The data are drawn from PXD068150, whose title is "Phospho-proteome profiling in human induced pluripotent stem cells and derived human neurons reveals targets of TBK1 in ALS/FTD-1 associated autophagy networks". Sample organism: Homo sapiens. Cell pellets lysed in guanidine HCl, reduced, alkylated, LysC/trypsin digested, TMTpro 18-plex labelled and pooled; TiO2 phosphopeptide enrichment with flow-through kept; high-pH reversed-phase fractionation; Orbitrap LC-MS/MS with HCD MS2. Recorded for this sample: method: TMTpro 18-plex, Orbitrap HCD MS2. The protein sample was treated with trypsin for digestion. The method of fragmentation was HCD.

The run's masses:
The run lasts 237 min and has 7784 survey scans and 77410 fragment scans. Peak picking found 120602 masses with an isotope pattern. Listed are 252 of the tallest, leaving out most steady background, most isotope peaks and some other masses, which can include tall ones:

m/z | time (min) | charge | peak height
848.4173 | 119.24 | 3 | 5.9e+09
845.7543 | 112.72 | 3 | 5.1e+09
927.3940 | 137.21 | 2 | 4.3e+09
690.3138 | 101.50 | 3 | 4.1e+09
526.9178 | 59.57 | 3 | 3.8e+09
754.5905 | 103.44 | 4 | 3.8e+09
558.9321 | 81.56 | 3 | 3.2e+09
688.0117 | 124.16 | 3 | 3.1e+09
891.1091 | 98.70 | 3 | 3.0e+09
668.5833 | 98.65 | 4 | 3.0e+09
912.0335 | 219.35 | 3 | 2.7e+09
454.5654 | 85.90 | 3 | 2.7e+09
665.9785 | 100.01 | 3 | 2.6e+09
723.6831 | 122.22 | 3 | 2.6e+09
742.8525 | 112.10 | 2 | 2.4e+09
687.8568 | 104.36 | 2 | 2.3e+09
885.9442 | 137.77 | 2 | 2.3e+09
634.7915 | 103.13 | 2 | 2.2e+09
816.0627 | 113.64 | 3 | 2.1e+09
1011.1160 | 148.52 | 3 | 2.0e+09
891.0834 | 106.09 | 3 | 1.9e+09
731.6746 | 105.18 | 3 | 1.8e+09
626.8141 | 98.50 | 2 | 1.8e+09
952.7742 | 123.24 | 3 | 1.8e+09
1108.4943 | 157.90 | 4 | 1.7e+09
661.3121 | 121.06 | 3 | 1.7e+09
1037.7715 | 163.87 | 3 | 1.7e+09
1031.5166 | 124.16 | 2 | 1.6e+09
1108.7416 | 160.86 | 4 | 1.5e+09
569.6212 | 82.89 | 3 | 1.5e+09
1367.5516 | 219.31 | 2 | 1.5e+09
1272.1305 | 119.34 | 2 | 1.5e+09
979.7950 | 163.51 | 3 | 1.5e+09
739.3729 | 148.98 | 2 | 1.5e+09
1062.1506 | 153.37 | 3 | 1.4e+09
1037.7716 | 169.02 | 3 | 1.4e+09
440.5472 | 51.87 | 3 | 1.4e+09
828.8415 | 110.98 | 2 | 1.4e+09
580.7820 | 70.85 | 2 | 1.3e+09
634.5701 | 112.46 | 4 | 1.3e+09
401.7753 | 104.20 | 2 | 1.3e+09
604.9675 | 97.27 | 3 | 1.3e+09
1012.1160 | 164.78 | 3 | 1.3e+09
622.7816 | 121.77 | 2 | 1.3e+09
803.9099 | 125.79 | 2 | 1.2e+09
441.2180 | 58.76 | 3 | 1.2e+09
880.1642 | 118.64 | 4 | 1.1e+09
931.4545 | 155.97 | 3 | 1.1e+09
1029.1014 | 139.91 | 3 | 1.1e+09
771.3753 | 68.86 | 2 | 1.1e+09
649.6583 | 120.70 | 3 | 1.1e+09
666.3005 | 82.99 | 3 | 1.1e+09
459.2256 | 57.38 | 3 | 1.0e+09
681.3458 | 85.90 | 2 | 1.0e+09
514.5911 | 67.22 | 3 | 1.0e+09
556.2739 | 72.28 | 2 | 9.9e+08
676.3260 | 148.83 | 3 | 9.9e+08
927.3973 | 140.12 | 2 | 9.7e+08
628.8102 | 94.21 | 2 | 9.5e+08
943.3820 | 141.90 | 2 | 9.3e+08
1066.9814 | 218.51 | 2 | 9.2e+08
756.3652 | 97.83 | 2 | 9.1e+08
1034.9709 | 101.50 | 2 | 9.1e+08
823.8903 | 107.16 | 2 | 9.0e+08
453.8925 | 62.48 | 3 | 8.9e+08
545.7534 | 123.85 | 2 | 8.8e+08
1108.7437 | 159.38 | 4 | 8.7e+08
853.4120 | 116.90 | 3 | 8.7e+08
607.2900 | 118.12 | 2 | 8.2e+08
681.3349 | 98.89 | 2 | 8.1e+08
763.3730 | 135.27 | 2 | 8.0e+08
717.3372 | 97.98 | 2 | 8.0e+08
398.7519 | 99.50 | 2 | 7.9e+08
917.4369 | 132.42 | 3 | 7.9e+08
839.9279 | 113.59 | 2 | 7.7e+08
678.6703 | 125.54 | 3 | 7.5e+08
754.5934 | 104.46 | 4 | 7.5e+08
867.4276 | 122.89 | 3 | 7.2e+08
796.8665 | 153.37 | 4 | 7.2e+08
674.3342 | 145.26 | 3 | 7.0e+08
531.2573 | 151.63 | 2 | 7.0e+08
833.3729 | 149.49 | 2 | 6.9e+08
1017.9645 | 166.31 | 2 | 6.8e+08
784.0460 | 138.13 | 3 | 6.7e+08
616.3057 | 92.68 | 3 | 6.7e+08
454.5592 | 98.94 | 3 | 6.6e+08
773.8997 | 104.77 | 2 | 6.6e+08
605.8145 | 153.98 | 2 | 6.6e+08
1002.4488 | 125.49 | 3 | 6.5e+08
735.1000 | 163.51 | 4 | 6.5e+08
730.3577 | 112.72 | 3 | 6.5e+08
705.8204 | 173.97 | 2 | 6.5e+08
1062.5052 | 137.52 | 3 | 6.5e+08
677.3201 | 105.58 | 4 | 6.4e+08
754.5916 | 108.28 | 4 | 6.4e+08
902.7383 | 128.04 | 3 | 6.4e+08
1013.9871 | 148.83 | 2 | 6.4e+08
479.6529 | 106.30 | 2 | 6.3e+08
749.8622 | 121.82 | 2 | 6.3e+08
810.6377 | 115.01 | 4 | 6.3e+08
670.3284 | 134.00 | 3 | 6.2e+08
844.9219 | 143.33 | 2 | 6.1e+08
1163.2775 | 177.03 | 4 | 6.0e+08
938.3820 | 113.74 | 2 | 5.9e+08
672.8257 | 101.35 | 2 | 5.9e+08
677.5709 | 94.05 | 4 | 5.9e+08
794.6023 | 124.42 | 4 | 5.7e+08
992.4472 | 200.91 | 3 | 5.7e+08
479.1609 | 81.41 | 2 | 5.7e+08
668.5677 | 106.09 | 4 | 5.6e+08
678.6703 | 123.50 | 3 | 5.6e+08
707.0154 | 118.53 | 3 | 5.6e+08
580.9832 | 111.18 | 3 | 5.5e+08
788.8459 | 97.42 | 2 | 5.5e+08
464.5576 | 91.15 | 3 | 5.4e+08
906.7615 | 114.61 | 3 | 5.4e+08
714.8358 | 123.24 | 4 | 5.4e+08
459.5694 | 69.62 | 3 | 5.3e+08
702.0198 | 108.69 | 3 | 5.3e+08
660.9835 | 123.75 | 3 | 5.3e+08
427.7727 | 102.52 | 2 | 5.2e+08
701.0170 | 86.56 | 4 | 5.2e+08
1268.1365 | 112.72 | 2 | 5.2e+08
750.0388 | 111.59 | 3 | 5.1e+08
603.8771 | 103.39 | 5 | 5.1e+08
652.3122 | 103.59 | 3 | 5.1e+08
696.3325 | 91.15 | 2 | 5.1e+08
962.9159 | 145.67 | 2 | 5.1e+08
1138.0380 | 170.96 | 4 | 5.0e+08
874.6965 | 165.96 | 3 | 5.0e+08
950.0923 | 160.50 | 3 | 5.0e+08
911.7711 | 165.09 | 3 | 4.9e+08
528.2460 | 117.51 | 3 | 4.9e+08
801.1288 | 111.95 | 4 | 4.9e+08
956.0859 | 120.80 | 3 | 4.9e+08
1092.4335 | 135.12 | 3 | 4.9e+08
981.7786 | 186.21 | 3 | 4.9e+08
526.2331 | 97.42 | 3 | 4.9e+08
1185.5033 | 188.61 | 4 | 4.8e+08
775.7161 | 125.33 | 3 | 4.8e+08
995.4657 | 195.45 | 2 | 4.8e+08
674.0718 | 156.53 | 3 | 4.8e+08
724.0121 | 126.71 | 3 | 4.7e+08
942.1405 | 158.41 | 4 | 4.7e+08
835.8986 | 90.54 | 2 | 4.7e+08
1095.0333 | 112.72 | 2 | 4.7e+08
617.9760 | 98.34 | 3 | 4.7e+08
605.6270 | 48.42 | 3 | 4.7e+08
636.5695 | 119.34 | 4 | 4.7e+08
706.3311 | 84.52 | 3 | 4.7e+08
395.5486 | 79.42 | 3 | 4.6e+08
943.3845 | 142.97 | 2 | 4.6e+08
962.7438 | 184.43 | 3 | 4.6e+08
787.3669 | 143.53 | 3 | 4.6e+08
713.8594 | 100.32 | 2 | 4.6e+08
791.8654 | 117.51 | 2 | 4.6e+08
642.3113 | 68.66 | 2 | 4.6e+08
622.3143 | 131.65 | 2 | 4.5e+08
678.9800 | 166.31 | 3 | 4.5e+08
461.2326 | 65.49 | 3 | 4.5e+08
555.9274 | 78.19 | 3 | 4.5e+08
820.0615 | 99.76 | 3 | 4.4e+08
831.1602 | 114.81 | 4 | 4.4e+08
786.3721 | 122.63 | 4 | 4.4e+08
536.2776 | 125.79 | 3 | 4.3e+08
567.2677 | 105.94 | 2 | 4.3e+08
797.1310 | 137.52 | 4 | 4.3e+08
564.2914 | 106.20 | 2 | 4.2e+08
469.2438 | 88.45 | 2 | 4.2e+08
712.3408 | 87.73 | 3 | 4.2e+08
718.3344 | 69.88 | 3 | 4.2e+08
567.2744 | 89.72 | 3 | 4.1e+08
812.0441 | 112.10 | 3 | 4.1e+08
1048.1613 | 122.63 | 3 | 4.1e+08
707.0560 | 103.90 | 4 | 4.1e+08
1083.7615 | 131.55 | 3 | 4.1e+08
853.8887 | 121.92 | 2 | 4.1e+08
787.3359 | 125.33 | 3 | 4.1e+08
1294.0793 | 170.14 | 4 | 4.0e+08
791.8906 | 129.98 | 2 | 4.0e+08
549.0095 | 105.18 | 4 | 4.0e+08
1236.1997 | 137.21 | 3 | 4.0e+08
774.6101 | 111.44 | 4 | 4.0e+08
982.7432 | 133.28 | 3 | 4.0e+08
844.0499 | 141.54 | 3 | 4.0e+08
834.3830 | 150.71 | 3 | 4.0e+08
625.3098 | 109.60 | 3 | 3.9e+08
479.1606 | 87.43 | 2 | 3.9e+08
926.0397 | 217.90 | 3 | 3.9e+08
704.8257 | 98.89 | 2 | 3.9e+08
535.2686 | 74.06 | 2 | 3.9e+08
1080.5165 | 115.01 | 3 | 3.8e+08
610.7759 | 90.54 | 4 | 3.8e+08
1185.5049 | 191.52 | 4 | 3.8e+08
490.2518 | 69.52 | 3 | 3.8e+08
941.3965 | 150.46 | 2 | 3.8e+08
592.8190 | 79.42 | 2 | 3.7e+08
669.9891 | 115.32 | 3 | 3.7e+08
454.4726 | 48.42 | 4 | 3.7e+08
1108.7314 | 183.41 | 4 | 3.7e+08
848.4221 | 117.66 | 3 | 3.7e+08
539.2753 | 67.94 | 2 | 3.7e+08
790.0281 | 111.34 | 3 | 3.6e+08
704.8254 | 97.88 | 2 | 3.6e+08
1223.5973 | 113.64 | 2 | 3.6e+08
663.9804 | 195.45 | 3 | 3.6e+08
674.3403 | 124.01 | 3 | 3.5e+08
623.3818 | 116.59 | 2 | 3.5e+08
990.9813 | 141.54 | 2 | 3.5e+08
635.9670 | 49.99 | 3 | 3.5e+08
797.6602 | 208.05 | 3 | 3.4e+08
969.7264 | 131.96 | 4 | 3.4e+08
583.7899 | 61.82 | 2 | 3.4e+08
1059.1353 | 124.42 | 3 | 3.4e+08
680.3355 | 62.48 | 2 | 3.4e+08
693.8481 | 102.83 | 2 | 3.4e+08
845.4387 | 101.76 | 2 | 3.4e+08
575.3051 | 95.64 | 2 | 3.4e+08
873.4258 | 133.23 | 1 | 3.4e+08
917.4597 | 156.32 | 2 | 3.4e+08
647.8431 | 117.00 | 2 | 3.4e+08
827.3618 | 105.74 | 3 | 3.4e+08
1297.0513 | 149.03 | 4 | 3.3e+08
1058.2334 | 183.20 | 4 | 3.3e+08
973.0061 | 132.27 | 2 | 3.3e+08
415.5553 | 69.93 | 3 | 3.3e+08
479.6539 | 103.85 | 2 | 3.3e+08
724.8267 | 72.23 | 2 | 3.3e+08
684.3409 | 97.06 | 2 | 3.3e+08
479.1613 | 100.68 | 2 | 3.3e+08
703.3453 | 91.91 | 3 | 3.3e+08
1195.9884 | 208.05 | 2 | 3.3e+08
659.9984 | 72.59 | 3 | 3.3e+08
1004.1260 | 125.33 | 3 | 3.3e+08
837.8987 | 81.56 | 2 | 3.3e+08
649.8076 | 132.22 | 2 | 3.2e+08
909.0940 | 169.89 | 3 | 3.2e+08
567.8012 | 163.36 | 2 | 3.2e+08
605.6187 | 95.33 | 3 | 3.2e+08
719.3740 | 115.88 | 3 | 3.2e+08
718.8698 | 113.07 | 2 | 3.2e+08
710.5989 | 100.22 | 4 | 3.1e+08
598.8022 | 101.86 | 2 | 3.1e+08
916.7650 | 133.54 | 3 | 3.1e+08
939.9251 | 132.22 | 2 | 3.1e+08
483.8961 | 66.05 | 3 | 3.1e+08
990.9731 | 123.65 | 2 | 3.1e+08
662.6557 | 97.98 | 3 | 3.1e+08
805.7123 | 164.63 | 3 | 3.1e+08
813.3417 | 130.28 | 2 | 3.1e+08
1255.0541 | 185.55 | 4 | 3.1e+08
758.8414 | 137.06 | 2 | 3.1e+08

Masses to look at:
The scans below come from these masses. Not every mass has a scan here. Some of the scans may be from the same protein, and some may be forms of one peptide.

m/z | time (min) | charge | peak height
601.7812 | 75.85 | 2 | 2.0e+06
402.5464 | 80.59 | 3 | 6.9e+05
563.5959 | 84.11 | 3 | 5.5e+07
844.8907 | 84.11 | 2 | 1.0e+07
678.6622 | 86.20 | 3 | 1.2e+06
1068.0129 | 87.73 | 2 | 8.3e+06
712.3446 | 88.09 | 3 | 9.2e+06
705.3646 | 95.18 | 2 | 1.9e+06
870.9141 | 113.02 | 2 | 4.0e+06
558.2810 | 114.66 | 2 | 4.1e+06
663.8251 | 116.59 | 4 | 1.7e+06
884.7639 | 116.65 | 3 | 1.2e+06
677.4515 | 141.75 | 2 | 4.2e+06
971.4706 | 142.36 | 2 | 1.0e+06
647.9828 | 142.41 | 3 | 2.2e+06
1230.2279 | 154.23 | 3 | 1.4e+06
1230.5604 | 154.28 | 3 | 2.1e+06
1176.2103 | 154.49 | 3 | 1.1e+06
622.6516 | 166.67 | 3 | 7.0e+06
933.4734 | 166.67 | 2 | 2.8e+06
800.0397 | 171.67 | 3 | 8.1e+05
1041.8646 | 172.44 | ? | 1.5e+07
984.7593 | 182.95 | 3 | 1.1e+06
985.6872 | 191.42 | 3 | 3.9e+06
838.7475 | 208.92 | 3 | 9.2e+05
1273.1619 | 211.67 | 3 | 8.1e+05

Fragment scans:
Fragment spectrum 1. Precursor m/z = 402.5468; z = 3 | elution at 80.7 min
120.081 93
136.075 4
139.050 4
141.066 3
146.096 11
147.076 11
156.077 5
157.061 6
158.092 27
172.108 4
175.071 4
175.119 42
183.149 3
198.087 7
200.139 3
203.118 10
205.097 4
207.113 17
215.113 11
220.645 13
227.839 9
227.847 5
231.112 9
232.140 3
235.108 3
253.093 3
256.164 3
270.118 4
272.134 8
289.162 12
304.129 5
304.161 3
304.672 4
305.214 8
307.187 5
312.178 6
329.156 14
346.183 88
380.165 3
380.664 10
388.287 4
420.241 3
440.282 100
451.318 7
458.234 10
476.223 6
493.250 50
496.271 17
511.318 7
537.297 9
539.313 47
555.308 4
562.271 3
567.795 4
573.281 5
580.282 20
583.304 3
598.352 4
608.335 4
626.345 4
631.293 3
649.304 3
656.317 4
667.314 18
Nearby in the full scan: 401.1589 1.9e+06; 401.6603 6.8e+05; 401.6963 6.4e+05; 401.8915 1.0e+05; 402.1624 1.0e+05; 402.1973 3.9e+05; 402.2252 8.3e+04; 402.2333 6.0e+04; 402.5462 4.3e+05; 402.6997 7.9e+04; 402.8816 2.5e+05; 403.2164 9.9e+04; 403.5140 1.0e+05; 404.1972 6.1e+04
Ranked matches: {"[+304.2071]-AYSSFGGGR": "confident, 99%"}
Source protein: Eukaryotic translation initiation factor 4H (EIF4H, Q15056)
Interpreted peaks:
- 120.08: immonium F
- 346.18: y4
- 493.25: y5
- 539.31: b2
- 175.12: y1
- 158.09: y1-NH3
- 580.28: y6
- 667.31: y7
- 207.11: int(SF-CO)
- 329.16: y4-NH3
- 289.16: y3
- 147.08: int(SS-CO)
- 215.11: y2-NH3
- 305.21: cleaved tag
- 272.13: y3-NH3
- 511.32: a2
- 157.06: int(SS-H2O)
- 476.22: y5-NH3
- 608.34: b3-H2O
- 626.35: b3
- 205.10: int(FG)
- 175.07: int(SS)
- 136.08: immonium Y
- 598.35: a3
- 562.27: y6-H2O
- 232.14: y2
- 235.11: int(SF)
- 649.30: y7-H2O

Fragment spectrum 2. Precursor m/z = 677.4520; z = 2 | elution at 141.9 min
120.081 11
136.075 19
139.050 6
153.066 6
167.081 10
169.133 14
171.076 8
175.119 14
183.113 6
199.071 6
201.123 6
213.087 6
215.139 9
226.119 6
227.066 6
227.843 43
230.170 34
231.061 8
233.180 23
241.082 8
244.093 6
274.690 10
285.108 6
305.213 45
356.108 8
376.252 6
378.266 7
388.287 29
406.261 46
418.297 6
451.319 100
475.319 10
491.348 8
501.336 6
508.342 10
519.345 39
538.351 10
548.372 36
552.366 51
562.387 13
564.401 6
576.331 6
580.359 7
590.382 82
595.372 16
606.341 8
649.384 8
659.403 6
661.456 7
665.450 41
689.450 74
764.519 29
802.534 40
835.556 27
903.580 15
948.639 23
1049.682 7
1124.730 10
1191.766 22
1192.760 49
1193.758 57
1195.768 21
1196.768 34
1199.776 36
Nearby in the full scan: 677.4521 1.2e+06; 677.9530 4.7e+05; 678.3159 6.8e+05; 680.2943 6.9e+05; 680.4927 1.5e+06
Ranked matches: {"[+304.2071]-TLAVITK[+304.2071]": "confident, 99%"}
Source protein: Dynamin-1-like protein (DNM1L, O00429)
Interpreted peaks:
- 451.32: y1
- 590.38: b3
- 689.45: b4
- 552.37: y2
- 406.26: b1
- 305.21: cleaved tag
- 665.45: y3
- 802.53: b5
- 519.35: b2
- 764.52: y4
- 835.56: y5
- 948.64: y6
- 903.58: b6
- 562.39: a3
- 215.14: int(IT)
- 491.35: a2
- 378.27: a1
- 661.46: a4
- 501.34: b2-H2O

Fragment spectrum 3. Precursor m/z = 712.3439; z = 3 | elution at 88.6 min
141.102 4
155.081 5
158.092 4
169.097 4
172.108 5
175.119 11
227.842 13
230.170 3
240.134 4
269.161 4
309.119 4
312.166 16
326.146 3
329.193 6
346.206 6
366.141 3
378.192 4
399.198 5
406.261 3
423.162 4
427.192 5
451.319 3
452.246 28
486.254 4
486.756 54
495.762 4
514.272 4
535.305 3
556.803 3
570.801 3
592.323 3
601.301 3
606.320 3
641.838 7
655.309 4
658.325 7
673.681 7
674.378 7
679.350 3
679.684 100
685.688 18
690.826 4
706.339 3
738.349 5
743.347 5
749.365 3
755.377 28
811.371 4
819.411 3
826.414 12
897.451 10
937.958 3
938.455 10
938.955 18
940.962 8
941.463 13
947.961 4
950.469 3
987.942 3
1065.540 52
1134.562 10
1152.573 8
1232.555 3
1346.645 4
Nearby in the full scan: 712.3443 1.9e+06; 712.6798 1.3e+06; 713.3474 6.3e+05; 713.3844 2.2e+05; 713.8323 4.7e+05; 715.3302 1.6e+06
Ranked matches: {"[+304.2071]-TERPDS[+79.9663]PAAAPGSGGAPGR": "confident, 99%"}
Source protein: Sal-like protein 3 (SALL3, Q9BXA9)
Interpreted peaks:
- 679.68: precursor-H3PO4+++
- 486.76: b6-H3PO4++
- 1065.54: y13
- 452.25: b5++
- 755.38: y9
- 312.17: y3-NH3
- 826.41: y10
- 175.12: y1
- 897.45: y11
- 1134.56: y14-H3PO4
- 658.33: y8
- 674.38: b3-NH3
- 641.84: b10-H3PO4++
- 346.21: b3++
- 329.19: y3
- 738.35: y9-NH3
- 155.08: int(PG)
- 427.19: int(PGSGGA)
- 1346.65: y16-H3PO4
- 690.83: b10++
- 378.19: y9++
- 655.31: b9++
- 514.27: y6
- 158.09: y1-NH3
- 169.10: int(PA)
- 240.13: int(PAA)
- 811.37: b13++
- 141.10: int(PA-CO)
- 601.30: y7
- 819.41: b15-H3PO4++
- 706.34: precursor-H2O+++
- 406.26: b1
- 570.80: b8-H3PO4++
- 950.47: y12-H2O
- 535.31: b2
- 606.32: b9-H3PO4++

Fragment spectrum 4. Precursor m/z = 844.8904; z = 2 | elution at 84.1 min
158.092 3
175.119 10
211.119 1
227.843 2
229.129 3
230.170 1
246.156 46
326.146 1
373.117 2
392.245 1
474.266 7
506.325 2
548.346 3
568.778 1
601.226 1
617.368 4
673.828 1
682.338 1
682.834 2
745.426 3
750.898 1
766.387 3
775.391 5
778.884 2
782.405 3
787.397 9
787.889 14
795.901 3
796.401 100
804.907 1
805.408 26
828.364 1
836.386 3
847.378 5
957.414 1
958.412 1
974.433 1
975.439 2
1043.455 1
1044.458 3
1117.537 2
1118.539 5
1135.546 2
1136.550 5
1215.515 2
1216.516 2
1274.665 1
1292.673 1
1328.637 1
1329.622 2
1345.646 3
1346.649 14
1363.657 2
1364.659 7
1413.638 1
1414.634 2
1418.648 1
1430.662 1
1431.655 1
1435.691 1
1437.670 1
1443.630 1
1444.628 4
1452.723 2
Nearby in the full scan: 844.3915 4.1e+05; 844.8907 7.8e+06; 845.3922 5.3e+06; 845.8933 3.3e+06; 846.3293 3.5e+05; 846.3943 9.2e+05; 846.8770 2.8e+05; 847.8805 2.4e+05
Ranked matches: {"[+304.2071]-SRS[+79.9663]QPC[+57.0215]DLDAR": "confident, 99%"}
Source protein: Protein FAM53C (FAM53C, Q9NYF3)
Interpreted peaks:
- 246.16: y2
- 175.12: y1
- 474.27: y4
- 617.37: b3-H3PO4
- 158.09: y1-NH3
- 1345.65: b9-H3PO4
- 795.90: precursor-H3PO4++
- 745.43: b4-H3PO4
- 229.13: y2-NH3
- 548.35: b2
- 373.12: int(PC[+57.0215]D)
- 1117.54: b7-H3PO4
- 1216.52: b7 13C
- 1215.52: b7
- 1443.63: b9
- 1043.46: y9-H3PO4
- 601.23: int(PC[+57.0215]DLD)
- 392.25: b1
- 828.36: y7-H2O
- 974.43: y8
- 957.41: y8-NH3

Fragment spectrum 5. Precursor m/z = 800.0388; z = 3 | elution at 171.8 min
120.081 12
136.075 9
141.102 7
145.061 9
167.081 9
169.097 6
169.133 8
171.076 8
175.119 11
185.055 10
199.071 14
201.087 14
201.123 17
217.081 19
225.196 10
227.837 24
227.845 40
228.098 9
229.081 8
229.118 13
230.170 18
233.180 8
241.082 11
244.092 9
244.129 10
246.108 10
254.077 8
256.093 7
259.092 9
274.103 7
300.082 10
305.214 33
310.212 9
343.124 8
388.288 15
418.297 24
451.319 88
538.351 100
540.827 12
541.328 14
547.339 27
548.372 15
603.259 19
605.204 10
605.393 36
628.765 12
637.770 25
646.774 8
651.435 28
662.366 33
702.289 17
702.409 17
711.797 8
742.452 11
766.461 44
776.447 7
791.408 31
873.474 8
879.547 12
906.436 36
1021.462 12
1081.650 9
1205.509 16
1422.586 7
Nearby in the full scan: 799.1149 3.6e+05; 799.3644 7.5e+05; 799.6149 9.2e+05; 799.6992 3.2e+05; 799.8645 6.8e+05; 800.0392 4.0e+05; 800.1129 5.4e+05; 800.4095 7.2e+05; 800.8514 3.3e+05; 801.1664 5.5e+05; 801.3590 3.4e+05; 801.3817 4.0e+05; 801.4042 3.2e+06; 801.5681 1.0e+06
Ranked matches: {"[+304.2071]-LEDEDDS[+79.9663]DSELDLSK[+304.2071]": "fairly confident, 95%"}
Source protein: Chromodomain-helicase-DNA-binding protein 8 (CHD8, Q9HCK8)
Interpreted peaks:
- 538.35: y2
- 451.32: y1
- 766.46: y4
- 906.44: b5
- 662.37: b3
- 305.21: cleaved tag
- 791.41: b4
- 651.44: y3
- 547.34: b2
- 418.30: b1
- 217.08: int(SE)
- 201.12: int(LS)
- 1205.51: b8-H3PO4
- 199.07: int(SE-H2O)
- 229.12: int(LD)
- 879.55: y5
- 1021.46: b6

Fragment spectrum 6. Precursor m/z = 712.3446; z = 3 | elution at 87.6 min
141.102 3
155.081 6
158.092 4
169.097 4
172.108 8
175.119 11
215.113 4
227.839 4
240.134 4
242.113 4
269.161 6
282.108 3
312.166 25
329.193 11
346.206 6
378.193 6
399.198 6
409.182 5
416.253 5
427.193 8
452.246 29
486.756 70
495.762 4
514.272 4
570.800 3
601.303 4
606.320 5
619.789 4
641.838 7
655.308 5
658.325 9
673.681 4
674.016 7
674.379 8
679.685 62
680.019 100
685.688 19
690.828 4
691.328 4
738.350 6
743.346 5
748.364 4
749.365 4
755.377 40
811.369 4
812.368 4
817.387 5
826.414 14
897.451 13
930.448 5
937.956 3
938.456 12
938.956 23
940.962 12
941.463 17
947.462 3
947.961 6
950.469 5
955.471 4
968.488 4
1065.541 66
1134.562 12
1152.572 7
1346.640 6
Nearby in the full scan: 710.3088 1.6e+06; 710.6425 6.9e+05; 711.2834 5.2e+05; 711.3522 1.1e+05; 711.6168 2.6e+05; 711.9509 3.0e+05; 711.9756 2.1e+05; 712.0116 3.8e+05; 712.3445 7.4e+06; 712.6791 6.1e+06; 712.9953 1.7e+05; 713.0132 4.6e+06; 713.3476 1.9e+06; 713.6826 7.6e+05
Same precursor as scan 3. Recurring here: that scan's y6, y7, y8, y9, y9++, y10, y11 and y13.
Ranked matches: {"[+304.2071]-TERPDS[+79.9663]PAAAPGSGGAPGR": "confident, 99%"}
Source protein: Sal-like protein 3 (SALL3, Q9BXA9)
Interpreted peaks:
- 680.02: precursor-H3PO4+++ 13C
- 486.76: b6-H3PO4++
- 1065.54: y13
- 679.69: precursor-H3PO4+++
- 755.38: y9
- 452.25: b5++
- 312.17: y3-NH3
- 826.41: y10
- 897.45: y11
- 1134.56: y14-H3PO4
- 175.12: y1
- 329.19: y3
- 658.33: y8
- 674.38: b3-NH3
- 427.19: int(PGSGGA)
- 641.84: b10-H3PO4++
- 346.21: b3++
- 155.08: int(PG)
- 1346.64: y16-H3PO4
- 378.19: y9++
- 738.35: y9-NH3
- 606.32: b9-H3PO4++
- 655.31: b9++
- 158.09: y1-NH3
- 514.27: y6
- 601.30: y7
- 215.11: y2-NH3
- 968.49: y12
- 169.10: int(PA)
- 619.79: b8++
- 691.33: b10++ 13C
- 240.13: int(PAA)
- 242.11: int(PGS)
- 690.83: b10++
- 570.80: b8-H3PO4++
- 141.10: int(PA-CO)

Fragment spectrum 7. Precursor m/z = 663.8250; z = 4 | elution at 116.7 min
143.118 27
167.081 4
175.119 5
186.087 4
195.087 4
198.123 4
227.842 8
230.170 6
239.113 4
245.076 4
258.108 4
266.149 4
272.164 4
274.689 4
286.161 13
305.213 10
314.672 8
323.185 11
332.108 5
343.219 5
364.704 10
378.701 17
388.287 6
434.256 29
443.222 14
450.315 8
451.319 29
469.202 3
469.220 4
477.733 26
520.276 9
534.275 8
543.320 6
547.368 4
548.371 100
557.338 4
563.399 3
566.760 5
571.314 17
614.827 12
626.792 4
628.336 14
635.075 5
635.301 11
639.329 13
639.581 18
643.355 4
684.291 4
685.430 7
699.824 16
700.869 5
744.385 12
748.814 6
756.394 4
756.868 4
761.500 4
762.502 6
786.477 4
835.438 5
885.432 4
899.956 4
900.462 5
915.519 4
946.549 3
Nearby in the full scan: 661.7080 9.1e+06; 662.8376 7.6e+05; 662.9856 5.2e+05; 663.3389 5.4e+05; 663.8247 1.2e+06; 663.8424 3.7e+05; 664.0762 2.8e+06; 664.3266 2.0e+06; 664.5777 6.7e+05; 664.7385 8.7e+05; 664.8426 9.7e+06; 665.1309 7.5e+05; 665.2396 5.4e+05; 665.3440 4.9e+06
Ranked matches: {"[+304.2071]-EHGQES[+79.9663]LSDELQETHPK[+304.2071]": "confident, 99%"}
Source protein: Zinc finger protein 691 (ZNF691, Q5VV52)
Interpreted peaks:
- 548.37: y2
- 434.26: b1
- 451.32: y1
- 477.73: b6-H3PO4++
- 639.58: precursor-H3PO4++++ 13C
- 378.70: b4++
- 571.31: b2
- 699.82: b10-H3PO4++
- 443.22: b5++
- 628.34: b3
- 639.33: precursor-H3PO4++++
- 286.16: b2++
- 744.39: y10++
- 635.30: b9-H3PO4++
- 305.21: cleaved tag
- 314.67: b3++
- 534.28: b7-H3PO4++
- 685.43: y3
- 543.32: a2
- 748.81: b10++
- 835.44: y12-H3PO4++
- 900.46: y13-H3PO4++ 13C
- 343.22: y3++
- 332.11: int(SDE)
- 700.87: y9++
- 786.48: y4
- 195.09: int(HG)
- 684.29: b9++
- 899.96: y13-H3PO4++
- 239.11: int(TH)
- 756.39: b4
- 186.09: int(GQ)
- 274.69: y2++
- 885.43: b5
- 915.52: y5
- 245.08: int(DE)
- 258.11: int(QE)
- 643.36: y8++

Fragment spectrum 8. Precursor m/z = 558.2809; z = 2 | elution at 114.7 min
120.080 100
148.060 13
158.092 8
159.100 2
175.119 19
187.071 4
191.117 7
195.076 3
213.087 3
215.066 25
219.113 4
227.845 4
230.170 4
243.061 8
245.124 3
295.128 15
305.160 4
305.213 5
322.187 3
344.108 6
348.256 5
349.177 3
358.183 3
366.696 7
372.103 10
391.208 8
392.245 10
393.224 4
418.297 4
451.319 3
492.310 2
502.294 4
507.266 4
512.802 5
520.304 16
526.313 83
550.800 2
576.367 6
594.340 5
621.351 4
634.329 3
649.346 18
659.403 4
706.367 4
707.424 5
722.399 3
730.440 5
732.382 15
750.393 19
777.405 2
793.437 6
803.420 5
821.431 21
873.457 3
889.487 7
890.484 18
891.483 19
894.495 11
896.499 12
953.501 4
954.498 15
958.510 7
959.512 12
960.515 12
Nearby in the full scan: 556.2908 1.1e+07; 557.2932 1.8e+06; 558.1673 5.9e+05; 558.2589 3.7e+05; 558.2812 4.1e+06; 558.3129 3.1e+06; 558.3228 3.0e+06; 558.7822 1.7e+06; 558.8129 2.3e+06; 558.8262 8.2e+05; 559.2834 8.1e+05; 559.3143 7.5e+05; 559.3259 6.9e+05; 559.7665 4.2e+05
Ranked matches: {"[+304.2071]-SQETAFE": "confident, 99%"}
Source protein: Ubiquitin-conjugating enzyme E2 G1 (UBE2G1, P62253)
Interpreted peaks:
- 120.08: immonium F
- 821.43: b5
- 750.39: b4
- 649.35: b3
- 520.30: b2
- 732.38: b4-H2O
- 295.13: y2
- 148.06: y1
- 392.25: b1
- 793.44: a5
- 803.42: b5-H2O
- 305.21: cleaved tag
- 621.35: a3
- 502.29: b2-H2O
- 722.40: a4
- 492.31: a2

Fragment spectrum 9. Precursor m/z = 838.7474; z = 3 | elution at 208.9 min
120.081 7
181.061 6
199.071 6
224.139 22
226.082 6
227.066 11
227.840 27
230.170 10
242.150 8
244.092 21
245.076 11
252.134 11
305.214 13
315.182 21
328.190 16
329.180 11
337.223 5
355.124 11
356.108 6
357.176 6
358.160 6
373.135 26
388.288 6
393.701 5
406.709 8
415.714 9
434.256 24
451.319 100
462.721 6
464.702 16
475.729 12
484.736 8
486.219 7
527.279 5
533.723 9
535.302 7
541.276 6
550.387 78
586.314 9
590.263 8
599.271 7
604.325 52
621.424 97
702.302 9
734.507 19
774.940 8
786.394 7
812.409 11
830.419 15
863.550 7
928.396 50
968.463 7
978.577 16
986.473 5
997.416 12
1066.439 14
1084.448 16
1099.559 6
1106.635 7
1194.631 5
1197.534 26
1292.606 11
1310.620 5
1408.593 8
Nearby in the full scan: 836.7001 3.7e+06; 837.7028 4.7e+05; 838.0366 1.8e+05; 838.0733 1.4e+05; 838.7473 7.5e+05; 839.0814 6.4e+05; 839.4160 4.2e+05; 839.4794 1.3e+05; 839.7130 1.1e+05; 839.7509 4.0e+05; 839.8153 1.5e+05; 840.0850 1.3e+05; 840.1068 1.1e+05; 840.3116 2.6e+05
Ranked matches: {"[+304.2071]-ETS[+79.9663]PESS[+79.9663]LIQDEIAVK[+304.2071]": "leaning, 75%", "[+304.2071]-ETS[+79.9663]PES[+79.9663]SLIQDEIAVK[+304.2071]": "doubtful, 20%"}
Source protein: Microtubule-associated protein 2 (MAP2, P11137)
Interpreted peaks, assuming the first:
- 451.32: y1
- 621.42: y3
- 550.39: y2
- 604.33: b3-H3PO4
- 928.40: b5
- 373.14: int(QDE)
- 1197.53: b8-H3PO4
- 434.26: b1
- 244.09: int(QD)
- 734.51: y4
- 978.58: y6
- 1084.45: b7-H3PO4
- 830.42: b5-H3PO4
- 305.21: cleaved tag
- 997.42: b6-H2O
- 227.07: int(DE-H2O)
- 245.08: int(DE)
- 355.12: int(QDE-H2O)
- 702.30: b3
- 242.15: int(IQ)
- 1408.59: b9
- 486.22: int(IQDE)
- 535.30: b2
- 1106.64: y7
- 863.55: y5
- 358.16: int(DEI)
- 357.18: int(IQD)
- 1310.62: b9-H3PO4

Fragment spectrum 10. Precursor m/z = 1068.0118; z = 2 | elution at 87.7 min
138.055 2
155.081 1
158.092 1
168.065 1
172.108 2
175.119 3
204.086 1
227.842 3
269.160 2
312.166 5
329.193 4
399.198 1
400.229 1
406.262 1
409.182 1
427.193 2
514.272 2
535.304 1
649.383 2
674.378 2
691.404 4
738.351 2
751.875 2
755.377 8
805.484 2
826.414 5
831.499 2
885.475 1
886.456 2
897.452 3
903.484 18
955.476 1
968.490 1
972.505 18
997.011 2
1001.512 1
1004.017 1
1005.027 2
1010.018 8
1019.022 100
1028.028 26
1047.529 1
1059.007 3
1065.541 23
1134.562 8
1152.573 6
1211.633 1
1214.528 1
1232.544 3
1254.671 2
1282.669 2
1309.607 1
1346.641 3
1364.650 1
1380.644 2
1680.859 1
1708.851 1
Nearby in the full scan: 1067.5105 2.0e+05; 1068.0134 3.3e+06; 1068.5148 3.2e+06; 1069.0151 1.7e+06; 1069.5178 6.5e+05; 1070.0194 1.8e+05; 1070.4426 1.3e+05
Same neutral mass as scan 3, at another charge. The peaks in common include scan 3's b2, y1, y3, y6, y9, y10, y11 and y13.
Ranked matches: {"[+304.2071]-TERPDS[+79.9663]PAAAPGSGGAPGR": "confident, 99%"}
Source protein: Sal-like protein 3 (SALL3, Q9BXA9)
Interpreted peaks:
- 1019.02: precursor-H3PO4++
- 1065.54: y13
- 903.48: b5
- 972.51: b6-H3PO4
- 755.38: y9
- 1134.56: y14-H3PO4
- 312.17: y3-NH3
- 826.41: y10
- 329.19: y3
- 691.40: b3
- 1059.01: precursor-H2O++
- 897.45: y11
- 1346.64: y16-H3PO4
- 1232.54: y14
- 175.12: y1
- 427.19: int(PGSGGA)
- 886.46: b5-NH3
- 738.35: y9-NH3
- 1282.67: b10-H3PO4
- 1380.64: b10
- 751.88: y17-H3PO4++
- 514.27: y6
- 674.38: b3-NH3
- 1214.53: y14-H2O
- 406.26: b1
- 1309.61: b9
- 158.09: y1-NH3
- 885.48: b5-H2O
- 400.23: y4
- 155.08: int(PG)
- 535.30: b2
- 968.49: y12
- 1211.63: b9-H3PO4
- 1708.85: b16-H3PO4
- 1047.53: y13-H2O

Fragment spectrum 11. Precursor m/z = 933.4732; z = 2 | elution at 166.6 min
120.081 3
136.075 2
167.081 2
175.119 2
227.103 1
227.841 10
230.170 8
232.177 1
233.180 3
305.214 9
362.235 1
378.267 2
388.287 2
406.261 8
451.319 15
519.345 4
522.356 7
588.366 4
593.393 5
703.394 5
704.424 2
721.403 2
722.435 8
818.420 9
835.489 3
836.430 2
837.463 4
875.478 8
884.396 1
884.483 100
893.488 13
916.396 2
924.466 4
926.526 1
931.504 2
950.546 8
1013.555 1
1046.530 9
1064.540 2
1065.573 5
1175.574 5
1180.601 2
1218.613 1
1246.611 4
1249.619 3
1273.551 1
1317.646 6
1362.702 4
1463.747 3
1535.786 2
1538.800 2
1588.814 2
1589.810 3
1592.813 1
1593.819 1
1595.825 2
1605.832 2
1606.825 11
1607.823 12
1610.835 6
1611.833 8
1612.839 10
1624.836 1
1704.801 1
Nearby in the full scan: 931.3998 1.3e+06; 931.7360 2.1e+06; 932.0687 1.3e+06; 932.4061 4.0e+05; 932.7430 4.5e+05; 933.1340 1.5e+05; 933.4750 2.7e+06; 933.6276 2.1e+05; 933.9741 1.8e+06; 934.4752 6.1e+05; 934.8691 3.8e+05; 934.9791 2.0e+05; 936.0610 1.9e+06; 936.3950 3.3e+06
Ranked matches: {"[+304.2071]-TLS[+79.9663]DDLDEAAK[+304.2071]": "confident, 99%"}
Source protein: RNA cytidine acetyltransferase (NAT10, Q9H0A0)
Interpreted peaks:
- 884.48: precursor-H3PO4++
- 451.32: y1
- 1046.53: b7-H3PO4
- 305.21: cleaved tag
- 818.42: b5-H3PO4
- 950.55: y6
- 406.26: b1
- 722.44: y4
- 522.36: y2
- 1317.65: b10-H3PO4
- 1175.57: b8-H3PO4
- 593.39: y3
- 1065.57: y7
- 703.39: b4-H3PO4
- 837.46: y5
- 519.35: b2
- 924.47: precursor-H2O++
- 1362.70: y10-H3PO4
- 1246.61: b9-H3PO4
- 588.37: b3-H3PO4
- 1249.62: y9-H3PO4
- 704.42: y4-H2O
- 1180.60: y8
- 916.40: b5
- 378.27: a1
- 931.50: b6-H3PO4
- 1273.55: b8

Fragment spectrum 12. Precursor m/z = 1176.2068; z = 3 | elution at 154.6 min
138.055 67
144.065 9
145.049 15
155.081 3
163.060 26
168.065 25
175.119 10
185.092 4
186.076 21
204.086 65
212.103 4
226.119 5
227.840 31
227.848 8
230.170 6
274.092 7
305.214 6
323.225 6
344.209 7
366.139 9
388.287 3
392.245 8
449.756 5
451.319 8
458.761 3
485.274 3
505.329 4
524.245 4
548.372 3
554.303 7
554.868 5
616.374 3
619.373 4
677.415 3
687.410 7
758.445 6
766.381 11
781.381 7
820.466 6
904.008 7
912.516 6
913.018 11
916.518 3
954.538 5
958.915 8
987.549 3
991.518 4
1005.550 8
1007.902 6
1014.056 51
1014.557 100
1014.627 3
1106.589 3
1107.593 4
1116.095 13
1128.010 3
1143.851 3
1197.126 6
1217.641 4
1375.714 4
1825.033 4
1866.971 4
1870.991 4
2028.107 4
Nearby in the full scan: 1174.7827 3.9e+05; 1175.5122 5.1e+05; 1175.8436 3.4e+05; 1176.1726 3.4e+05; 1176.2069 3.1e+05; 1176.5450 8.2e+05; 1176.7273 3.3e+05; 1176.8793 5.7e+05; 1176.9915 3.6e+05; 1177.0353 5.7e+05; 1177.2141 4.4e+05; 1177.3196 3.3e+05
Ranked matches: {"[+304.2071]-SIN[+1702.5813]VTGQGFSLIQR": "fairly confident, 90%"}
Source protein: Plexin-B2 (PLXNB2, O15031)
Interpreted peaks:
- 1014.56: Y1++ 13C
- 138.06: ox HexNAc fragment
- 204.09: ox HexNAc
- 1014.06: Y1++
- 168.07: ox HexNAc-2H2O
- 186.08: ox HexNAc-H2O
- 913.02: Y0++ 13C
- 175.12: y1
- 144.07: ox HexNAc fragment
- 366.14: ox HexHexNAc
- 392.25: b1
- 1005.55: y9
- 912.52: Y0++
- 305.21: cleaved tag
- 820.47: y7
- 505.33: b2
- 1107.59: y10 13C
- 619.37: b3
- 987.55: b7-NH3
- 1106.59: y10
- 616.37: y5

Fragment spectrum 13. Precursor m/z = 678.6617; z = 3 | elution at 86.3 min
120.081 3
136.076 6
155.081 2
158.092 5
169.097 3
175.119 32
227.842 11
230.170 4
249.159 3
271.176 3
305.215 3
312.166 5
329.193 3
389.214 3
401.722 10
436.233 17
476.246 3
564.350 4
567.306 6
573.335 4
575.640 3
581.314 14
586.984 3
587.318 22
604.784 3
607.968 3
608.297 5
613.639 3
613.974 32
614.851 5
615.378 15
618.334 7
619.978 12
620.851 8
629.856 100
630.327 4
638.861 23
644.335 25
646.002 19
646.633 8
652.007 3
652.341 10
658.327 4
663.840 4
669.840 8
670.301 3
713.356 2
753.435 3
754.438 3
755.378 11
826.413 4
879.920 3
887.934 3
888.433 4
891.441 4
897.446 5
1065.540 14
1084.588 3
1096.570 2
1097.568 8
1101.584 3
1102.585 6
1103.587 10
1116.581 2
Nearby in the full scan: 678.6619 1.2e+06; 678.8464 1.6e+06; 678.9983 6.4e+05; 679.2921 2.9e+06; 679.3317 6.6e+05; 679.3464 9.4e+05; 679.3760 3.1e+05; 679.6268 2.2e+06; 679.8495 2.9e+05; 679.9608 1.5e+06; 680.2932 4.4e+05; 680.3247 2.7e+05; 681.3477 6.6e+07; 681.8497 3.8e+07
Against scan 10, this peptide measures about 101.05 Da lighter. Recurring here: that scan's y1, y3, y9, y10, y11 and y13.
Ranked matches: {"[+304.2071]-ERPDS[+79.9663]PAAAPGSGGAPGR": "fairly confident, 90%"}
Source protein: Sal-like protein 3 (SALL3, Q9BXA9)
Interpreted peaks:
- 175.12: y1
- 646.00: precursor-H3PO4+++
- 436.23: b5-H3PO4++
- 1065.54: y13
- 755.38: y9
- 401.72: b4++
- 312.17: y3-NH3
- 158.09: y1-NH3
- 897.45: y11
- 573.34: b2-NH3
- 826.41: y10
- 658.33: y8
- 329.19: y3
- 604.78: b8++
- 305.22: cleaved tag

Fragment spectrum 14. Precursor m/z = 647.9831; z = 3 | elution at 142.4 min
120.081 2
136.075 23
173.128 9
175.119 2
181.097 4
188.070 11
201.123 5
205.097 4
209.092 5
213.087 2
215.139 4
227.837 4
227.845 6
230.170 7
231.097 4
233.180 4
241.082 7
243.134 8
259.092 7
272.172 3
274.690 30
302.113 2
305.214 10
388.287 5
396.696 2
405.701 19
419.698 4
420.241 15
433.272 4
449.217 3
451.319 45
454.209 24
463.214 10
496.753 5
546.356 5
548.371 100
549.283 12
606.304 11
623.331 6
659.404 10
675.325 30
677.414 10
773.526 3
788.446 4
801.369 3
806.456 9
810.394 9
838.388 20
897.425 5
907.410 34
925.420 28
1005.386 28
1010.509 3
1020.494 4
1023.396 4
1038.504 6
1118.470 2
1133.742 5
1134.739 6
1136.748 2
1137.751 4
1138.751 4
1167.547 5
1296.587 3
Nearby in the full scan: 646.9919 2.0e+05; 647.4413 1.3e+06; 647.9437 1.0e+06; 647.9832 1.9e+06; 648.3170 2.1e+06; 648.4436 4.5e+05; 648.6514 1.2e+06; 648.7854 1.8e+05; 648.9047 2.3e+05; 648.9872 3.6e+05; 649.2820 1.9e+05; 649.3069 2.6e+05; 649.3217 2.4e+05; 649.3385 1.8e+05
Ranked matches: {"[+304.2071]-DEGS[+79.9663]YSLEEPK[+304.2071]": "confident, 99%"}
Source protein: Syndecan-1 (SDC1, P18827)
Interpreted peaks:
- 548.37: y2
- 451.32: y1
- 675.33: b4-H3PO4
- 274.69: y2++
- 1005.39: b6-H2O
- 925.42: b6-H3PO4
- 136.08: immonium Y
- 838.39: b5-H3PO4
- 420.24: b1
- 549.28: b2
- 606.30: b3
- 659.40: y3-H2O
- 677.41: y3
- 305.21: cleaved tag
- 173.13: int(SL-CO)
- 806.46: y4
- 243.13: int(LE)
- 259.09: int(EE)
- 241.08: int(EE-H2O)
- 1038.50: b7-H3PO4
- 1167.55: b8-H3PO4
- 201.12: int(SL)
- 215.14: int(LE-CO)
- 788.45: y4-H2O
- 1023.40: b6
- 231.10: int(EE-CO)
- 1296.59: b9-H3PO4
- 1118.47: b7-H2O

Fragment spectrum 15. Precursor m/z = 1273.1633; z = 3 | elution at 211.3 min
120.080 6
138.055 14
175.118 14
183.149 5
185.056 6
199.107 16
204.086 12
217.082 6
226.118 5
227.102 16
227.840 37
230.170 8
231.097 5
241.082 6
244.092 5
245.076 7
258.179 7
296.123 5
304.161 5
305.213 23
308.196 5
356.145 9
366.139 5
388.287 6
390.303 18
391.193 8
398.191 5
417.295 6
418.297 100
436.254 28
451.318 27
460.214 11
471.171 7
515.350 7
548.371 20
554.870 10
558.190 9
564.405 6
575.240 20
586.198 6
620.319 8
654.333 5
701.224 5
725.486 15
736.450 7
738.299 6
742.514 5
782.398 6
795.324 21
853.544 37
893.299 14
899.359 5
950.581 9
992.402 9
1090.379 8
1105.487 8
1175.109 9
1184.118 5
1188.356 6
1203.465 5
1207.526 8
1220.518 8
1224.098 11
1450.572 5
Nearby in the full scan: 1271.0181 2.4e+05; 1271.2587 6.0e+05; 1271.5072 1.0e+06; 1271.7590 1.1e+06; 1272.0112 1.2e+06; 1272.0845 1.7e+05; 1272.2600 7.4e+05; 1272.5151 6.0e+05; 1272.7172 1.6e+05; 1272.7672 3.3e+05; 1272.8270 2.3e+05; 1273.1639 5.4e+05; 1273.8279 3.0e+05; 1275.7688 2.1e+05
Ranked matches: {"[+304.2071]-LPPLQPEEDDDEDEEDDDDLS[+79.9663]QGYDS[+79.9663]SER isolated at M+1": "fairly confident, 90%", "[+304.2071]-LPPLQPEEDDDEDEEDDDDLS[+79.9663]QGYDSS[+79.9663]ER isolated at M+1": "doubtful, 10%"}
Source protein: Chromodomain-helicase-DNA-binding protein 8 (CHD8, Q9HCK8)
Interpreted peaks, assuming the first:
- 418.30: b1
- 853.54: b5
- 436.25: int(PPLQ)
- 305.21: cleaved tag
- 795.32: y7-H3PO4
- 575.24: y5-H3PO4
- 390.30: a1
- 199.11: int(PE-CO)
- 227.10: int(PE)
- 725.49: b4
- 175.12: y1
- 893.30: y7
- 460.21: y4-H3PO4
- 558.19: y4
- 356.15: int(PEE)
- 391.19: y3
- 1090.38: y9-H3PO4
- 471.17: int(PEED)
- 515.35: b2
- 245.08: int(ED)
- 738.30: y6-H3PO4
- 586.20: int(PEEDD)
- 1188.36: y9
- 217.08: int(SE)
- 1203.47: y10-H3PO4
- 701.22: int(PEEDDD)
- 304.16: y2
- 308.20: int(PPL)
- 226.12: int(QP)

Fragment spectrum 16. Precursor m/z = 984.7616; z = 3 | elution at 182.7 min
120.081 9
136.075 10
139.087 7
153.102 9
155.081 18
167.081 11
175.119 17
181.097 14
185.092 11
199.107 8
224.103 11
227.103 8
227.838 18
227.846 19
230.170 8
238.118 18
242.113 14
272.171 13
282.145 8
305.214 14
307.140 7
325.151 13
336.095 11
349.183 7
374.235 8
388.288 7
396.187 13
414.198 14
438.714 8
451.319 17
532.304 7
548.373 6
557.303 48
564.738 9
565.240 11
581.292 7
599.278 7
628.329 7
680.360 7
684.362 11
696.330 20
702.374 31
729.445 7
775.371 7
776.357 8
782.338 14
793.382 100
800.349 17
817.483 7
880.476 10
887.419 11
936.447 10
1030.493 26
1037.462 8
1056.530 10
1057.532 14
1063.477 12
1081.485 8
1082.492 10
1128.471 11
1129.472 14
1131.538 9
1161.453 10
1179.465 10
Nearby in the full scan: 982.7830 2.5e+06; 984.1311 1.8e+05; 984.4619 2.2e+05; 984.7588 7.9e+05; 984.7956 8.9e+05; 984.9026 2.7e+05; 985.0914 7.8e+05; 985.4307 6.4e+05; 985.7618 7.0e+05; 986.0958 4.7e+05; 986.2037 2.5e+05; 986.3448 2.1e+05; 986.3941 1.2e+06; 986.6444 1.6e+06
Ranked matches: {"[+304.2071]-S[+79.9663]GTST[+79.9663]PTTPGSTAITPGT[+79.9663]PPSYSSR": "tentative, 40%", "[+304.2071]-S[+79.9663]GTS[+79.9663]TPTTPGSTAITPGT[+79.9663]PPSYSSR": "doubtful, 15%", "[+304.2071]-SGTS[+79.9663]T[+79.9663]PTTPGSTAITPGT[+79.9663]PPSYSSR": "doubtful, 15%", "[+304.2071]-SGT[+79.9663]S[+79.9663]TPTTPGSTAITPGT[+79.9663]PPSYSSR": "doubtful, 5%"}
Source protein: Microtubule-associated protein 2 (MAP2, P11137), if the peptide is right
Interpreted peaks, assuming the first:
- 793.38: y7
- 1030.49: y10-H3PO4
- 696.33: y6
- 175.12: y1
- 800.35: b5-H3PO4
- 414.20: int(PGSTA)
- 242.11: int(PGS)
- 1129.47: y10 13C
- 305.21: cleaved tag
- 224.10: int(PGS-H2O)
- 336.10: int(PGT[+79.9663])
- 1128.47: y10
- 565.24: y10++ 13C
- 1179.47: b8-H2O
- 136.08: immonium Y
- 1131.54: y11-H3PO4
- 564.74: y10++
- 438.71: y8-H3PO4++
- 282.15: int(PPS)
- 776.36: y7-NH3
- 775.37: y7-H2O
- 532.30: b3-H3PO4
- 599.28: y5
- 349.18: y3

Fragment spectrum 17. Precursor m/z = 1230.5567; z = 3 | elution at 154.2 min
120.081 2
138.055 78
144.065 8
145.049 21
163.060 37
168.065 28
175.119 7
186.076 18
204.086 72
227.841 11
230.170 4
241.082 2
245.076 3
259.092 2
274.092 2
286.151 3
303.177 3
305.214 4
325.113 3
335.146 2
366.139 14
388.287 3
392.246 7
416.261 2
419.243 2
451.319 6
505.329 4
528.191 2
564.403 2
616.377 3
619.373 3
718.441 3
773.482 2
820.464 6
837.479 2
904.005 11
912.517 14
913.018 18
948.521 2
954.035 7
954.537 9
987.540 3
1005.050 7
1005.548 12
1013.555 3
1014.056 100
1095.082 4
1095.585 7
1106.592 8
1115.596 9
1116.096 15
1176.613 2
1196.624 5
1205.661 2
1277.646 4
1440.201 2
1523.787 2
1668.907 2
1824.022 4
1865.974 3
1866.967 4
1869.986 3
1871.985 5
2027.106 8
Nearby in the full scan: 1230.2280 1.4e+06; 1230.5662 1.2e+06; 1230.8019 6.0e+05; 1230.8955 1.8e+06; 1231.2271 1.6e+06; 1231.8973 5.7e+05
Ranked matches: {"[+304.2071]-SIN[+1864.6342]VTGQGFSLIQR isolated at M+1": "fairly confident, 90%"}
Source protein: Plexin-B2 (PLXNB2, O15031)
Interpreted peaks:
- 1014.06: Y1++
- 138.06: ox HexNAc fragment
- 204.09: ox HexNAc
- 168.07: ox HexNAc-2H2O
- 913.02: Y0++ 13C
- 186.08: ox HexNAc-H2O
- 1116.10: Y2++ 13C
- 912.52: Y0++
- 366.14: ox HexHexNAc
- 1005.55: y9
- 1115.60: Y2++
- 2027.11: Y1
- 1106.59: y10
- 144.07: ox HexNAc fragment
- 392.25: b1
- 175.12: y1
- 820.46: y7
- 1196.62: Y3++
- 305.21: cleaved tag
- 505.33: b2
- 1824.02: Y0
- 1277.65: Y4++
- 619.37: b3
- 718.44: b4
- 616.38: y5
- 987.54: b7-NH3
- 286.15: y2-NH3
- 303.18: y2
- 528.19: ox Hex2HexNAc
- 120.08: immonium F
- 416.26: y3
- 1205.66: y11
- 948.52: y8

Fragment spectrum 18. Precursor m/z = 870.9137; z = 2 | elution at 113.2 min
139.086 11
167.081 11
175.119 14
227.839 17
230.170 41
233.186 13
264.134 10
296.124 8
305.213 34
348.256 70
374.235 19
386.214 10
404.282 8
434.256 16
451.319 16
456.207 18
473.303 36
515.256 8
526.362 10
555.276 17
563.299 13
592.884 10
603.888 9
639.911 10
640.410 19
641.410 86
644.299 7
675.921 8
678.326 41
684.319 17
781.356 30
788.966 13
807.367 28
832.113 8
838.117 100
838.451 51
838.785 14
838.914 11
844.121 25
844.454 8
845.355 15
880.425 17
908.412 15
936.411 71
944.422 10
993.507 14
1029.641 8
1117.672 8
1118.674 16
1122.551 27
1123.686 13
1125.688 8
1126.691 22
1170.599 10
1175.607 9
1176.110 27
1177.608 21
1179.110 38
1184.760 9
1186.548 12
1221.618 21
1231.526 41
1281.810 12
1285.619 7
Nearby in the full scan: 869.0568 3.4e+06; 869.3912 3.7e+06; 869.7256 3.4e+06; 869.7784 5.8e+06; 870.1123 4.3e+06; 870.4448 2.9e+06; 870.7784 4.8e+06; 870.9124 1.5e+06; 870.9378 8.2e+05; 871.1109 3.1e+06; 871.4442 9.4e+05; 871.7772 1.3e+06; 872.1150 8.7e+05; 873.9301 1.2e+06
Ranked matches: {"[+304.2071]-C[+47.9847]VELVHEEM[+15.9949]QR": "tentative, 40%"}
Source protein: Dynamin-1-like protein (DNM1L, O00429), if the peptide is right
Interpreted peaks:
- 305.21: cleaved tag
- 781.36: y6-CH4SO
- 1122.55: y9-CH4SO
- 1221.62: y10-CH4SO
- 456.21: b1
- 555.28: b2
- 880.43: y7-CH4SO
- 684.32: b3
- 845.36: y6
- 993.51: y8-CH4SO
- 175.12: y1
- 1186.55: y9
- 838.91: precursor-CH4SO++
- 944.42: y7
- 386.21: y3-CH4SO
- 515.26: y4-CH4SO
- 1285.62: y10
- 644.30: y5-CH4SO

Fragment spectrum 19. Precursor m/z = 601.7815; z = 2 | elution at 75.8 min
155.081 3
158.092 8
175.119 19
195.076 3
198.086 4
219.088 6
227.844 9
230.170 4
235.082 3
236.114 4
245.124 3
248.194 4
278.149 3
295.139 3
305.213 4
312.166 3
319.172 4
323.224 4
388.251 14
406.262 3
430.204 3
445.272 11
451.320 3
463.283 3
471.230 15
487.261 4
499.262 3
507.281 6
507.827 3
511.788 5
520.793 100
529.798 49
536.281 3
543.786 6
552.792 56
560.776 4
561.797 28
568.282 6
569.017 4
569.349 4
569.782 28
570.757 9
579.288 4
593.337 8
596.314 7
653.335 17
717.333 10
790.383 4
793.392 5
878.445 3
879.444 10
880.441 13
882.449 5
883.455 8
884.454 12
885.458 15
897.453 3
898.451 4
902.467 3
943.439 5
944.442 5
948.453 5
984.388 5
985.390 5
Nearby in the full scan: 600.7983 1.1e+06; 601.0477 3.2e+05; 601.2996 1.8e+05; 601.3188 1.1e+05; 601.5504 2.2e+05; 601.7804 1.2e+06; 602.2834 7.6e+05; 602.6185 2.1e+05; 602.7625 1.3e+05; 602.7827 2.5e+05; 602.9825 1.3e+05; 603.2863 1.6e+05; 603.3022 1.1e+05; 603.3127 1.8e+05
Ranked matches: {"[+304.2071]-T[+79.9663]GPPM[+15.9949]GSR": "fairly confident, 95%"}
Source protein: Eukaryotic translation initiation factor 4H (EIF4H, Q15056)
Interpreted peaks:
- 552.79: precursor-H3PO4++
- 569.78: precursor-CH4SO++
- 175.12: y1
- 653.34: y7-CH4SO
- 445.27: b2-H3PO4
- 717.33: y7
- 158.09: y1-NH3
- 596.31: y6-CH4SO
- 319.17: y3
- 305.21: cleaved tag
- 499.26: y5-CH4SO
- 245.12: y2-NH3

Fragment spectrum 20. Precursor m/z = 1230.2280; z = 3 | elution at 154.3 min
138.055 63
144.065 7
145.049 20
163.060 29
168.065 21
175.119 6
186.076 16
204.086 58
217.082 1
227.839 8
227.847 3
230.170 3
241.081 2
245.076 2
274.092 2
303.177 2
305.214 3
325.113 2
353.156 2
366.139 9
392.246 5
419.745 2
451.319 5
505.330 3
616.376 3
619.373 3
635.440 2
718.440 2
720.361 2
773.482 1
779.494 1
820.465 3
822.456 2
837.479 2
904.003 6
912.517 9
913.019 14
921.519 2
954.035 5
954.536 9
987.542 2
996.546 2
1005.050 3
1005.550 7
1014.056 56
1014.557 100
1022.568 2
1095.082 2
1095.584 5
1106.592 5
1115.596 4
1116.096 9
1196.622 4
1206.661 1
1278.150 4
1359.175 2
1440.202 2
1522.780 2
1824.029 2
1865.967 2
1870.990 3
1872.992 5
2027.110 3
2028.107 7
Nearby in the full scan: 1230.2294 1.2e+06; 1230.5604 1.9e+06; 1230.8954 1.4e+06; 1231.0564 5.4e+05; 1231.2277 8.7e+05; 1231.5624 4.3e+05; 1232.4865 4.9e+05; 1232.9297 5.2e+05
Ranked matches: {"[+304.2071]-SIN[+1864.6342]VTGQGFSLIQR": "fairly confident, 90%"}
Source protein: Plexin-B2 (PLXNB2, O15031)
Interpreted peaks:
- 1014.56: Y1++ 13C
- 138.06: ox HexNAc fragment
- 204.09: ox HexNAc
- 1014.06: Y1++
- 168.07: ox HexNAc-2H2O
- 186.08: ox HexNAc-H2O
- 913.02: Y0++ 13C
- 366.14: ox HexHexNAc
- 1116.10: Y2++ 13C
- 912.52: Y0++
- 2028.11: Y1 13C
- 144.07: ox HexNAc fragment
- 1005.55: y9
- 175.12: y1
- 392.25: b1
- 1106.59: y10
- 1196.62: Y3++
- 1115.60: Y2++
- 2027.11: Y1
- 305.21: cleaved tag
- 505.33: b2
- 820.47: y7
- 616.38: y5
- 619.37: b3
- 987.54: b7-NH3
- 1824.03: Y0
- 303.18: y2
- 718.44: b4

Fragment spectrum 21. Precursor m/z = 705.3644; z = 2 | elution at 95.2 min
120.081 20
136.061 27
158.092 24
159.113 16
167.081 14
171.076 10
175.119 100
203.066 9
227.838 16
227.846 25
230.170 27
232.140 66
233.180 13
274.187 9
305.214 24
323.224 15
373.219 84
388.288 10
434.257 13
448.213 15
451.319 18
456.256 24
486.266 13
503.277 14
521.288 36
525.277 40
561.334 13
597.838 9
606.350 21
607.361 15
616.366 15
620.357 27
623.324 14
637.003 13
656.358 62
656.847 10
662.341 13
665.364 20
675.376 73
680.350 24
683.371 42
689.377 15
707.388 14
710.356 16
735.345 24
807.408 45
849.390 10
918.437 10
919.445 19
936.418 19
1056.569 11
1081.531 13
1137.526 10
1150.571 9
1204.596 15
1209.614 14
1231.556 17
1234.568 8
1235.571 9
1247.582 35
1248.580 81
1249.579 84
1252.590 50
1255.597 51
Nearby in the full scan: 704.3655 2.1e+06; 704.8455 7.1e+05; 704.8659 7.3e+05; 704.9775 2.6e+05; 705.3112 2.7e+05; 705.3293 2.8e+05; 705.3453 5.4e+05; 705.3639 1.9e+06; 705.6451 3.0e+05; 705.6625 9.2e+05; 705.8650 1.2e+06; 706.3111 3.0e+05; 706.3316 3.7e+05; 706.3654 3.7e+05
Ranked matches: {"[+304.2071]-GEEDNSLSVR": "confident, 99%"}
Source protein: CD82 antigen (CD82, P27701)
Interpreted peaks:
- 175.12: y1
- 675.38: y6
- 305.21: cleaved tag
- 735.35: b4
- 158.09: y1-NH3
- 919.45: y8
- 936.42: b6
- 561.33: y5
- 849.39: b5
- 274.19: y2

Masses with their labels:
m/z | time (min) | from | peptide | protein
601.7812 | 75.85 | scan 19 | [+304.2071]-T[+79.9663]GPPM[+15.9949]GSR | EIF4H
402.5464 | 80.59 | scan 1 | [+304.2071]-AYSSFGGGR | EIF4H
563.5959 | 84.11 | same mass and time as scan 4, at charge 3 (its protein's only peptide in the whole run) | [+304.2071]-SRS[+79.9663]QPC[+57.0215]DLDAR | FAM53C (rests on one peptide)
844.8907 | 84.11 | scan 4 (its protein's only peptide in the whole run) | [+304.2071]-SRS[+79.9663]QPC[+57.0215]DLDAR | FAM53C (rests on one peptide)
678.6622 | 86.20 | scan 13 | [+304.2071]-ERPDS[+79.9663]PAAAPGSGGAPGR | SALL3
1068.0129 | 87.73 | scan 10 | [+304.2071]-TERPDS[+79.9663]PAAAPGSGGAPGR | SALL3
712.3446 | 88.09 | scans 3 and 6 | [+304.2071]-TERPDS[+79.9663]PAAAPGSGGAPGR | SALL3
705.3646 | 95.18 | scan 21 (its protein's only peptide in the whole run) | [+304.2071]-GEEDNSLSVR | CD82 (rests on one peptide)
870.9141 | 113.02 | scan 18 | [+304.2071]-C[+47.9847]VELVHEEM[+15.9949]QR (only a guess) | DNM1L, if the peptide is right
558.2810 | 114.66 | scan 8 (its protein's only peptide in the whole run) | [+304.2071]-SQETAFE | UBE2G1 (rests on one peptide)
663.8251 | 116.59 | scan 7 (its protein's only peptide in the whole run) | [+304.2071]-EHGQES[+79.9663]LSDELQETHPK[+304.2071] | ZNF691 (rests on one peptide)
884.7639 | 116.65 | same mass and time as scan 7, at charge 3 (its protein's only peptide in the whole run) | [+304.2071]-EHGQES[+79.9663]LSDELQETHPK[+304.2071] | ZNF691 (rests on one peptide)
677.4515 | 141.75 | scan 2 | [+304.2071]-TLAVITK[+304.2071] | DNM1L
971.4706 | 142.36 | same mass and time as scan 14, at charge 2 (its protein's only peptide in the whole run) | [+304.2071]-DEGS[+79.9663]YSLEEPK[+304.2071] | SDC1 (rests on one peptide)
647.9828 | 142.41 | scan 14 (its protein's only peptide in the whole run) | [+304.2071]-DEGS[+79.9663]YSLEEPK[+304.2071] | SDC1 (rests on one peptide)
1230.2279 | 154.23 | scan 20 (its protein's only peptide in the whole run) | [+304.2071]-SIN[+1864.6342]VTGQGFSLIQR | PLXNB2 (rests on one peptide)
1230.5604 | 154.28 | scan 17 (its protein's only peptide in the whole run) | [+304.2071]-SIN[+1864.6342]VTGQGFSLIQR isolated at M+1 | PLXNB2 (rests on one peptide)
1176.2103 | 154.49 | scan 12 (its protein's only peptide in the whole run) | [+304.2071]-SIN[+1702.5813]VTGQGFSLIQR | PLXNB2 (rests on one peptide)
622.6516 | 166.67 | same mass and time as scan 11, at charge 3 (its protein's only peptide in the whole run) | [+304.2071]-TLS[+79.9663]DDLDEAAK[+304.2071] | NAT10 (rests on one peptide)
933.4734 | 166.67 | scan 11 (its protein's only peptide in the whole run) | [+304.2071]-TLS[+79.9663]DDLDEAAK[+304.2071] | NAT10 (rests on one peptide)
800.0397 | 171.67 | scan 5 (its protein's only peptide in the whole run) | [+304.2071]-LEDEDDS[+79.9663]DSELDLSK[+304.2071] | CHD8 (rests on one peptide)
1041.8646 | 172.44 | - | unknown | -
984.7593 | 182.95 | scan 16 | [+304.2071]-S[+79.9663]GTST[+79.9663]PTTPGSTAITPGT[+79.9663]PPSYSSR (only a guess) | MAP2, if the peptide is right
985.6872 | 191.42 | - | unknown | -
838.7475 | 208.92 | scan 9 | [+304.2071]-ETS[+79.9663]PESS[+79.9663]LIQDEIAVK[+304.2071] (site uncertain) | MAP2
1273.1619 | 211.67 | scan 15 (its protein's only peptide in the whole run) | [+304.2071]-LPPLQPEEDDDEDEEDDDDLS[+79.9663]QGYDS[+79.9663]SER isolated at M+1 (site uncertain) | CHD8 (rests on one peptide)

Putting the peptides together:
- Scans 1 and 19: 2 peptides of Eukaryotic translation initiation factor 4H (EIF4H, Q15056). These scans cover residues 11-19 and 176-183 of its 248 residues.
- Scans 3, 6, 10 and 13: 2 peptides of Sal-like protein 3 (SALL3, Q9BXA9). These scans cover residues 935-953 of its 1300 residues.
- Scans 5 and 15: 2 peptides of Chromodomain-helicase-DNA-binding protein 8 (CHD8, Q9HCK8). These scans cover residues 2063-2077 and 2531-2559 of its 2581 residues.